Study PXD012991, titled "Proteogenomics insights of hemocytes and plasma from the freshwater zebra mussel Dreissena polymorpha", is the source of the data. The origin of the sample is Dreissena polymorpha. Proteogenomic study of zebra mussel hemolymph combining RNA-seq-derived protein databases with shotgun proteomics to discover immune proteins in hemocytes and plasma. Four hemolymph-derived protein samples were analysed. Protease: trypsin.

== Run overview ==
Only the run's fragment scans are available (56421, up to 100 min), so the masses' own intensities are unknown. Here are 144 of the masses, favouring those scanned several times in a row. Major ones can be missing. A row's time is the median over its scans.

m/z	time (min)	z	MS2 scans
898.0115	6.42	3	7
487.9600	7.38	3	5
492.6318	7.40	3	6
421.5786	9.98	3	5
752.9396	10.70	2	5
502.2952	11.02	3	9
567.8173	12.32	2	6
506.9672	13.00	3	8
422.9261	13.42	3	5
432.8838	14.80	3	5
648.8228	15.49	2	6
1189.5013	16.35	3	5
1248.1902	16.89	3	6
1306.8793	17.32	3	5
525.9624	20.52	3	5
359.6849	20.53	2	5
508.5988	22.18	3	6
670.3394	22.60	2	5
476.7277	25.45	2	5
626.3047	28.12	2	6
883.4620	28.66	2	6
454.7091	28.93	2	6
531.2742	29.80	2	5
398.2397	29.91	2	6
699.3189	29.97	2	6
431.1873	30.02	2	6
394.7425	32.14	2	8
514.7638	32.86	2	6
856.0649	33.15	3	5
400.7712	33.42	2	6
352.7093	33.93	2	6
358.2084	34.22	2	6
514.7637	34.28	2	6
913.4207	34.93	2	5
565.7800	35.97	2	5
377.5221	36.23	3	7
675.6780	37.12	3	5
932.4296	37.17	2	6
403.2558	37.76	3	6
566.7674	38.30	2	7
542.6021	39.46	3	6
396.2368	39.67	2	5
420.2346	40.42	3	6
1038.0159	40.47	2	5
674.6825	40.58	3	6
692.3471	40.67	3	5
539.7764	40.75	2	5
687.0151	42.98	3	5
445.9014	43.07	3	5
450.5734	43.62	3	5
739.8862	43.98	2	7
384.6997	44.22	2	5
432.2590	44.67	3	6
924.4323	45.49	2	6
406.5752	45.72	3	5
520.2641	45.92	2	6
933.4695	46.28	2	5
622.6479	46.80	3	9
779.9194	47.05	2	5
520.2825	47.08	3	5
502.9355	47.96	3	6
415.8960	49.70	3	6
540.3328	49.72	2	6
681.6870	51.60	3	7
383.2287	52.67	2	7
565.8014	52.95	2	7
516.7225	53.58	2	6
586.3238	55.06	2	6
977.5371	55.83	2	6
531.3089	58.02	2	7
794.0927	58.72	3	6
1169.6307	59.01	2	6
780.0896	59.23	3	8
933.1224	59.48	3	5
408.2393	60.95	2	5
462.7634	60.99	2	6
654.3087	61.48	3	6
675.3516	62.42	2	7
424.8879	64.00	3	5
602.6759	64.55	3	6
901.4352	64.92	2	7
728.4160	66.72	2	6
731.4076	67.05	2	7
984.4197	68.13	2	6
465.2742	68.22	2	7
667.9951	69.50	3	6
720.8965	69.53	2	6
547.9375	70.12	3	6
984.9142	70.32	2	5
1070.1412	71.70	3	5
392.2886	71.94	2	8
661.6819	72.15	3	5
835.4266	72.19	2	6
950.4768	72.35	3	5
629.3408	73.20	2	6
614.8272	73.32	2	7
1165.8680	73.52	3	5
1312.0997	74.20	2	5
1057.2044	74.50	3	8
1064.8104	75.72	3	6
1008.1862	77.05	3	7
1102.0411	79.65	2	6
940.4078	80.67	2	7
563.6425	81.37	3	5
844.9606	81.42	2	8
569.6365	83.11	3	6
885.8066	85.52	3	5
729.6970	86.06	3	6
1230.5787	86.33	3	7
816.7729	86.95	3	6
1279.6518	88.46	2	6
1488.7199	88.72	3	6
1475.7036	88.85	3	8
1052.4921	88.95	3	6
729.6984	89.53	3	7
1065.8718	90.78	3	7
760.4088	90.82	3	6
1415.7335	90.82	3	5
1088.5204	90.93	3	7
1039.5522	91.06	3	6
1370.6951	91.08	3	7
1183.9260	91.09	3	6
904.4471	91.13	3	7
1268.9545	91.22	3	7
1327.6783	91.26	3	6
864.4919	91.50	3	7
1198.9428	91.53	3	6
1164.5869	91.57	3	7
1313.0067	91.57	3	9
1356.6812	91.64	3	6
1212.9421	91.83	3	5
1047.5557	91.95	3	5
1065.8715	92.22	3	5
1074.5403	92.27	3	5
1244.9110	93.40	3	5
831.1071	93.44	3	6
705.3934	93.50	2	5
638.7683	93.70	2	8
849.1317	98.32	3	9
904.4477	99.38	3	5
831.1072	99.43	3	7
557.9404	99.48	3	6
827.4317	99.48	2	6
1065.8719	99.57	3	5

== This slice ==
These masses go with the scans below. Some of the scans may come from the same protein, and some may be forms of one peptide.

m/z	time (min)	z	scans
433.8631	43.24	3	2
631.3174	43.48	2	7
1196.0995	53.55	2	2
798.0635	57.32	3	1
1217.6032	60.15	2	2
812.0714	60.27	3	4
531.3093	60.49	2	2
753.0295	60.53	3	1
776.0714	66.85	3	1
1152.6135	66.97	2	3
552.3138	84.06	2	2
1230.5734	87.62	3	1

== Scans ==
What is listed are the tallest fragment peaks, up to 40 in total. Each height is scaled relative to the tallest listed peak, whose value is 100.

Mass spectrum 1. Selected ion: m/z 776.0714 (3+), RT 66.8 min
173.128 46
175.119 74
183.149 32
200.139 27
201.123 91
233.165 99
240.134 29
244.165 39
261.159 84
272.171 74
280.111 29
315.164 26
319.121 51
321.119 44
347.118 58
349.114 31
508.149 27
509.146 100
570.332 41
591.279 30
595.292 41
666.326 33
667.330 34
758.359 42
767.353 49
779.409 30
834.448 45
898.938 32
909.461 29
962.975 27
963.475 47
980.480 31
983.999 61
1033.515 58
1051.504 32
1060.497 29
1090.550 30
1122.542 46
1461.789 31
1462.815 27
Match: FLVSQLAAGRSDDVTVDAGLAAK with a sodium ion in place of a proton (+21.982 Da); the site is not settled
Assignment confidence: 40%
Protein: Annexin (DPMN_098065, A0A9D4R6A9), if the peptide is right
Ions assigned:
ion	m/z
y7	667.330
y20 2+	983.999
y21 2+	1033.515
b2	261.159
b17 2+	898.938
b19 2+	962.975
b22 2+	1090.550
y2-H2O	200.139
y2-NH3	201.123
a2	233.165
int VSQ	315.164
b19 2+ iso1	963.475

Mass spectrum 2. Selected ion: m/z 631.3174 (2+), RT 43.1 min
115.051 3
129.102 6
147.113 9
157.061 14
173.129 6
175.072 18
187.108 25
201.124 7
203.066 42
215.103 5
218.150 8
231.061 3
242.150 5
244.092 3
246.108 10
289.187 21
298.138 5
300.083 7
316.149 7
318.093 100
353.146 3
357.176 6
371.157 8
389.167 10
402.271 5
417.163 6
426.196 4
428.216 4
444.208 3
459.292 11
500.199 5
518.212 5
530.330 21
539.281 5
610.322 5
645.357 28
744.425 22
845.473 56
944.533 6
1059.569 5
Match: SDDVTVDAGLAAK
Assignment confidence: 99%
Protein: Annexin (DPMN_098065, A0A9D4R6A9)
Ions assigned:
ion	m/z
y1	147.113
y2	218.150
y3	289.187
y4	402.271
y5	459.292
y6	530.330
y7	645.357
y8	744.425
y9	845.473
y10	944.533
y11	1059.569
b2	203.066
b3	318.093
b4	417.163
b5	518.212
y1-H2O	129.102
y2-NH3	201.124
b3-H2O	300.083
b5-H2O	500.199
a2	175.072
a4	389.167
int DV-CO	187.108
int DV	215.103
int DD	231.061
int AGL	242.150
int DAG	244.092
int DVT-H2O	298.138
int DVT	316.149
int DAGL	357.176

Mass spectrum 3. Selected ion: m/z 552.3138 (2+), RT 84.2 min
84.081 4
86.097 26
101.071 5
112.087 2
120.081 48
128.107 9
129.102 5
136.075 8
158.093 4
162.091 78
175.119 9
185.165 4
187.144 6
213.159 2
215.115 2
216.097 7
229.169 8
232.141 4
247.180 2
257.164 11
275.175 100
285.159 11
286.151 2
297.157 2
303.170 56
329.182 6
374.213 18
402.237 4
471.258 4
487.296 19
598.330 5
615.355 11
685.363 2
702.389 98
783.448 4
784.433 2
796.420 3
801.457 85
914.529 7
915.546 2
Match: [Acetyl]-FLVSQLAAGR
Assignment confidence: 85%
Protein: Annexin (DPMN_098065, A0A9D4R6A9)
Ions assigned:
ion	m/z
y1	175.119
y2	232.141
y4	374.213
y5	487.296
y6	615.355
y7	702.389
y9	914.529
b2	303.170
b3	402.237
b7	801.457
y1-NH3	158.093
y2-NH3	215.115
y3-NH3	286.151
y6-NH3	598.330
y7-NH3	685.363
b2-H2O	285.159
b4-H2O	471.258
b7-H2O	783.448
b7-NH3	784.433
a1	162.091
a2	275.175
int LV-CO	185.165
int LV	213.159
int SQ	216.097
int SQL	329.182
imm(L/I)	86.097
imm(Q)	101.071
imm(R-NH3)	112.087
imm(F)	120.081

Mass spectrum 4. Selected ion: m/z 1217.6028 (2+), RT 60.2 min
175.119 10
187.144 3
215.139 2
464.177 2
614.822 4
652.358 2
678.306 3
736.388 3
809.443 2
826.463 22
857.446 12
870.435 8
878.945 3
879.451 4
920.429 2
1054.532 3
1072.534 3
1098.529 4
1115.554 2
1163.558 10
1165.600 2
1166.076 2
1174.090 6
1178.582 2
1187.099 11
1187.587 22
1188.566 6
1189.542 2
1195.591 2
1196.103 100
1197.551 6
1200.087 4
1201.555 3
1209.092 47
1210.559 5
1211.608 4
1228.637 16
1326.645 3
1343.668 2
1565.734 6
Match: TLFNSDIEK[Carbamyl]DISSDTSGHLRR
Assignment confidence: 40%
Protein: Annexin (DPMN_098065, A0A9D4R6A9), if the peptide is right
Ions assigned:
ion	m/z
y1	175.119
y7	826.463
y10	1115.554
y11	1228.637
y11 2+	614.822
y12	1343.668
y15 2+	878.945
b2	215.139
b6	678.306
b8	920.429
y7-NH3	809.443
y10-NH3	1098.529
y11-NH3	1211.608
y12-NH3	1326.645
y15-NH3 2+	870.435
b10-NH3	1189.542
a2	187.144
precursor-NH3 2+	1209.092
int FNSD	464.177
y15 2+ iso1	879.451

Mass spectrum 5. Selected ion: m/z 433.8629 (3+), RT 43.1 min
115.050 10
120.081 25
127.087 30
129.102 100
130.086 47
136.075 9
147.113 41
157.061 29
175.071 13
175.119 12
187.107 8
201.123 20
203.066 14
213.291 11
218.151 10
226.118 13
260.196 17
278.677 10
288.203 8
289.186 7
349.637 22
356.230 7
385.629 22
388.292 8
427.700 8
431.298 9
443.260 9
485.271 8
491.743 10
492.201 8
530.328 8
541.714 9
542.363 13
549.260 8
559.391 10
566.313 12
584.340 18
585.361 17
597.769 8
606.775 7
Compared with scan 2, the neutral mass is about 37.95 Da heavier. The peaks in common include scan 2's b2, y1, y2, y3 and y6.
Match: SDDVTVDAGLAAK and a calcium ion in place of two protons (+37.947 Da), position not fixed by the fragments
Assignment confidence: 90%
Protein: Annexin (DPMN_098065, A0A9D4R6A9)
Ions assigned:
ion	m/z
y1	147.113
y2	218.151
y3	289.186
y6	530.328
y10 2+	491.743
y11 2+	549.260
y12 2+	606.775
b2	203.066
y1-H2O	129.102
y1-NH3	130.086
y2-NH3	201.123
y12-H2O 2+	597.769
a2	175.071

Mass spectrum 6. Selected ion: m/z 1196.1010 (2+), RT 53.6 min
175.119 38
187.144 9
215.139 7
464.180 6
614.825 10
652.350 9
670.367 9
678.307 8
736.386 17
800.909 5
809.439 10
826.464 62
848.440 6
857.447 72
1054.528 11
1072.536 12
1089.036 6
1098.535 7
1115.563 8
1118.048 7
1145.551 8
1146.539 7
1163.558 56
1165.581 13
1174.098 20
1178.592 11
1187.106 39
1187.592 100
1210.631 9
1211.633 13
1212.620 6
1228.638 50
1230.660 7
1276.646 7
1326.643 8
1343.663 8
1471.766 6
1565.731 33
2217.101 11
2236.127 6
Match: TLFNSDIEKDISSDTSGHLRR
Assignment confidence: 90%
Protein: Annexin (DPMN_098065, A0A9D4R6A9)
Ions assigned:
ion	m/z
y1	175.119
y7	826.464
y10	1115.563
y11	1228.638
y11 2+	614.825
y12	1343.663
y13	1471.766
y13 2+	736.386
y14 2+	800.909
y15 2+	857.447
y19 2+	1089.036
b2	215.139
b6	678.307
b10	1163.558
b11	1276.646
b14	1565.731
b20	2217.101
y7-NH3	809.439
y10-NH3	1098.535
y11-H2O	1210.631
y12-NH3	1326.643
y15-H2O 2+	848.440
b10-H2O	1145.551
b10-NH3	1146.539
a2	187.144
precursor-H2O 2+	1187.106
precursor-NH3 2+	1187.592
int FNSD	464.180
y11-H2O iso1	1211.633

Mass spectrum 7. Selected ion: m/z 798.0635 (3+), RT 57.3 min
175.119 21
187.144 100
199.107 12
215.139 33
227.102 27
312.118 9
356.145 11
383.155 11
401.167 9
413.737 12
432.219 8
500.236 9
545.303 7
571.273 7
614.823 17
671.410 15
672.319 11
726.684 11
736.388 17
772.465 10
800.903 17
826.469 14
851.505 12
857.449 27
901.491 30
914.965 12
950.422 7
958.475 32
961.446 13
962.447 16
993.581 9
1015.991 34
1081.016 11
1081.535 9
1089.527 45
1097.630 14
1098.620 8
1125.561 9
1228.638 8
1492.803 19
Relative to scan 6, the neutral mass is about 0.98 Da heavier. Recurring here: that scan's b2, y1, y7, y11, y11 2+, y13 2+, y14 2+ and y15 2+. Shifted by that mass, divided by the ion's charge: that scan's y19 2+ to 1089.527.
Match: TLFN[Deamidated]SDIEKDISSDTSGHLRR
Assignment confidence: 99%
Protein: Annexin (DPMN_098065, A0A9D4R6A9)
Ions assigned:
ion	m/z
y1	175.119
y7	826.469
y7 2+	413.737
y11	1228.638
y11 2+	614.823
y13 2+	736.388
y14 2+	800.903
y15 2+	857.449
y16 2+	914.965
y17 2+	958.475
y18 2+	1015.991
y19 2+	1089.527
y19 3+	726.684
b2	215.139
y19-NH3 2+	1081.016
a2	187.144

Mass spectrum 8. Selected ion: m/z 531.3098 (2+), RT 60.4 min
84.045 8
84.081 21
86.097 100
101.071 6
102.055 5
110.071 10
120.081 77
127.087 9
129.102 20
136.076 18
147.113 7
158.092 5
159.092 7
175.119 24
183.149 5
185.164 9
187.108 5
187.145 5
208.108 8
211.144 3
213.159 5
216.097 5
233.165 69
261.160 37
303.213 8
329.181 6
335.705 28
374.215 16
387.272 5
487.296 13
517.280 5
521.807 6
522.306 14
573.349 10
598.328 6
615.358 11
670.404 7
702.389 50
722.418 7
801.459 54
Against scan 3, the neutral mass is about 42.01 Da lighter. Shared peaks include scan 3's y1, y4, y5, y6 and y7. Shifted by that mass: that scan's b2 to 261.160.
Match: FLVSQLAAGR
Assignment confidence: 99%
Protein: Annexin (DPMN_098065, A0A9D4R6A9)
Ions assigned:
ion	m/z
y1	175.119
y4	374.215
y5	487.296
y6	615.358
y7	702.389
y8	801.459
b2	261.160
y1-NH3	158.092
y6-NH3	598.328
a2	233.165
precursor-H2O 2+	522.306
int LV-CO	185.164
int VS	187.108
int LV	213.159
int SQ	216.097
int SQL	329.181
imm(Q-NH3)	84.045
imm(L/I)	86.097
imm(Q)	101.071
imm(F)	120.081

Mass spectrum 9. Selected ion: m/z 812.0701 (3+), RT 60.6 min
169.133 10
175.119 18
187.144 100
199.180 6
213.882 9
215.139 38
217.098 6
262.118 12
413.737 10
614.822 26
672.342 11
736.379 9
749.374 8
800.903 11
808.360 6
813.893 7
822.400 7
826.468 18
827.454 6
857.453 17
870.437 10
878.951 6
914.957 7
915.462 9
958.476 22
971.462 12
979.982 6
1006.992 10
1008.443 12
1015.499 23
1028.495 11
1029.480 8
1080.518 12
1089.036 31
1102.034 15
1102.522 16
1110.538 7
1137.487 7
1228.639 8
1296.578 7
Match: none found

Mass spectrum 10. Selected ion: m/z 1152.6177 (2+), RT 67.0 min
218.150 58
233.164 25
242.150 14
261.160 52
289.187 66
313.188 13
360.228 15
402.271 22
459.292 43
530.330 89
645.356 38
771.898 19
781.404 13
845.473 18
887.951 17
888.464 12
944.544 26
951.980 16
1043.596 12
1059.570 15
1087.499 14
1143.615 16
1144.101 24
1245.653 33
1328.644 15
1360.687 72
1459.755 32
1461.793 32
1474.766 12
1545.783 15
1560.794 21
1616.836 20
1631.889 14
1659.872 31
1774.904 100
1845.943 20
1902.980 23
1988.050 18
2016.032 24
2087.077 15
Relative to scan 2, the neutral mass is about 1042.60 Da heavier. Recurring here: scan 2's y3, y4, y5, y6, y7, y9, y10 and y11. Moved by the same mass: that scan's b2 to 1245.653 (b12 here), b3 to 1360.687 (b13 here), b4 to 1459.755 (b14 here), b5 to 1560.794 (b15 here).
Match: FLVSQLAAGRSDDVTVDAGLAAK
Assignment confidence: 99%
Protein: Annexin (DPMN_098065, A0A9D4R6A9)
Ions assigned:
ion	m/z
y2	218.150
y3	289.187
y4	402.271
y5	459.292
y6	530.330
y7	645.356
y9	845.473
y10	944.544
y11	1059.570
y16	1545.783
y17	1616.836
b2	261.160
b3	360.228
b10	1043.596
b12	1245.653
b13	1360.687
b14	1459.755
b15	1560.794
b16	1659.872
b17	1774.904
b17 2+	887.951
b18	1845.943
b19 2+	951.980
b20	2016.032
b21	2087.077
b15-H2O 2+	771.898
a2	233.164
a20	1988.050
precursor-H2O 2+	1143.615
precursor-NH3 2+	1144.101
int QL	242.150
int QLA	313.188

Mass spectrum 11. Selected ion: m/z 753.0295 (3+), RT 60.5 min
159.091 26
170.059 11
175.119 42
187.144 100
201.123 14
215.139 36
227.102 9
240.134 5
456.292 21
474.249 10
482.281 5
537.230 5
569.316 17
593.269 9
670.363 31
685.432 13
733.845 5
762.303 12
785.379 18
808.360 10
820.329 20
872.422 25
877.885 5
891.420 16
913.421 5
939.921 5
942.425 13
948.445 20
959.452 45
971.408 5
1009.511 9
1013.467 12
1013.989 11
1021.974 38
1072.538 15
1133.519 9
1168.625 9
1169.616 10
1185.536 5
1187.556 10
Relative to scan 6, this peptide measures about 134.12 Da lighter. The peaks in common include scan 6's b2 and y1. Shifted by that mass, divided by the ion's charge: scan 6's y14 2+ to 733.845 (y13 2+ here), y19 2+ to 1021.974 (y18 2+ here).
Match: TLFNSDIEKDISSDTSGHLR with a sodium ion in place of a proton (+21.982 Da); the site is not settled
Assignment confidence: 90%
Protein: Annexin (DPMN_098065, A0A9D4R6A9)
Ions assigned:
ion	m/z
y1	175.119
y4	482.281
y5	569.316
y6	670.363
y7	785.379
y8	872.422
y9	959.452
y10	1072.538
y11	1187.556
y13 2+	733.845
y16 2+	891.420
y17 2+	948.445
y18 2+	1021.974
b2	215.139
b8	942.425
b10	1185.536
b10 2+	593.269
y17-NH3 2+	939.921
y18-NH3 2+	1013.467
a2	187.144
int IS	201.123

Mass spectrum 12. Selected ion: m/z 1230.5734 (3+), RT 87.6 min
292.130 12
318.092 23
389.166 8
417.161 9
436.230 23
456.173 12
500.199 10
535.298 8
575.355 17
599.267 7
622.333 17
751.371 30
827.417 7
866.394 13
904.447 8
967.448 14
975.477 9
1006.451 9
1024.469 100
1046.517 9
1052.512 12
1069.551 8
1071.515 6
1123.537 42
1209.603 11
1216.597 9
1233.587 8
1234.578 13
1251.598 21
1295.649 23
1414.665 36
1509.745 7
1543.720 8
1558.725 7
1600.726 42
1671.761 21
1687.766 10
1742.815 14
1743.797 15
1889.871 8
Match: SDDVTVDAGLAAKEADELFAAGEYQVGTDESVFNR
Assignment confidence: 99%
Protein: Annexin (DPMN_098065, A0A9D4R6A9)
Ions assigned:
ion	m/z
y3	436.230
y4	535.298
y5	622.333
y6	751.371
y7	866.394
y8	967.448
y9	1024.469
y10	1123.537
y11	1251.598
y12	1414.665
y14	1600.726
y15	1671.761
y16	1742.815
y17	1889.871
b3	318.092
b4	417.161
b16	1558.725
b17	1687.766
y9-H2O	1006.451
y11-H2O	1233.587
y11-NH3	1234.578
b5-H2O	500.199
b6-H2O	599.267
a4	389.166
int YQ	292.130

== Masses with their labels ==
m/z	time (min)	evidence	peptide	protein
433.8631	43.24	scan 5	SDDVTVDAGLAAK + a calcium ion in place of two protons (+37.947 Da) (site open)	Annexin (A0A9D4R6A9)
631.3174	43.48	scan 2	SDDVTVDAGLAAK	Annexin (A0A9D4R6A9)
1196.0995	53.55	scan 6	TLFNSDIEKDISSDTSGHLRR	Annexin (A0A9D4R6A9)
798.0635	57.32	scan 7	TLFN[Deamidated]SDIEKDISSDTSGHLRR	Annexin (A0A9D4R6A9)
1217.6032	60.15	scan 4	TLFNSDIEK[Carbamyl]DISSDTSGHLRR (only a guess)	Annexin (A0A9D4R6A9), if the peptide is right
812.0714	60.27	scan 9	unlabelled	-
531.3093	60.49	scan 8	FLVSQLAAGR	Annexin (A0A9D4R6A9)
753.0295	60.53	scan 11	TLFNSDIEKDISSDTSGHLR plus a sodium ion in place of a proton (+21.982 Da), site not determined	Annexin (A0A9D4R6A9)
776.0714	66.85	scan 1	FLVSQLAAGRSDDVTVDAGLAAK plus a sodium ion in place of a proton (+21.982 Da), site not determined (only a guess)	Annexin (A0A9D4R6A9), if the peptide is right
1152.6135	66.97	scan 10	FLVSQLAAGRSDDVTVDAGLAAK	Annexin (A0A9D4R6A9)
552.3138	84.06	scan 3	[Acetyl]-FLVSQLAAGR	Annexin (A0A9D4R6A9)
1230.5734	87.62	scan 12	SDDVTVDAGLAAKEADELFAAGEYQVGTDESVFNR	Annexin (A0A9D4R6A9)

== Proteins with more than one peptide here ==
- Scans 2, 3, 5, 6, 7, 8, 10, 11 and 12: 6 peptides of Annexin (DPMN_098065, A0A9D4R6A9). These scans cover residues 140-205 of its 328 residues. Scans 1 and 4 may belong here too.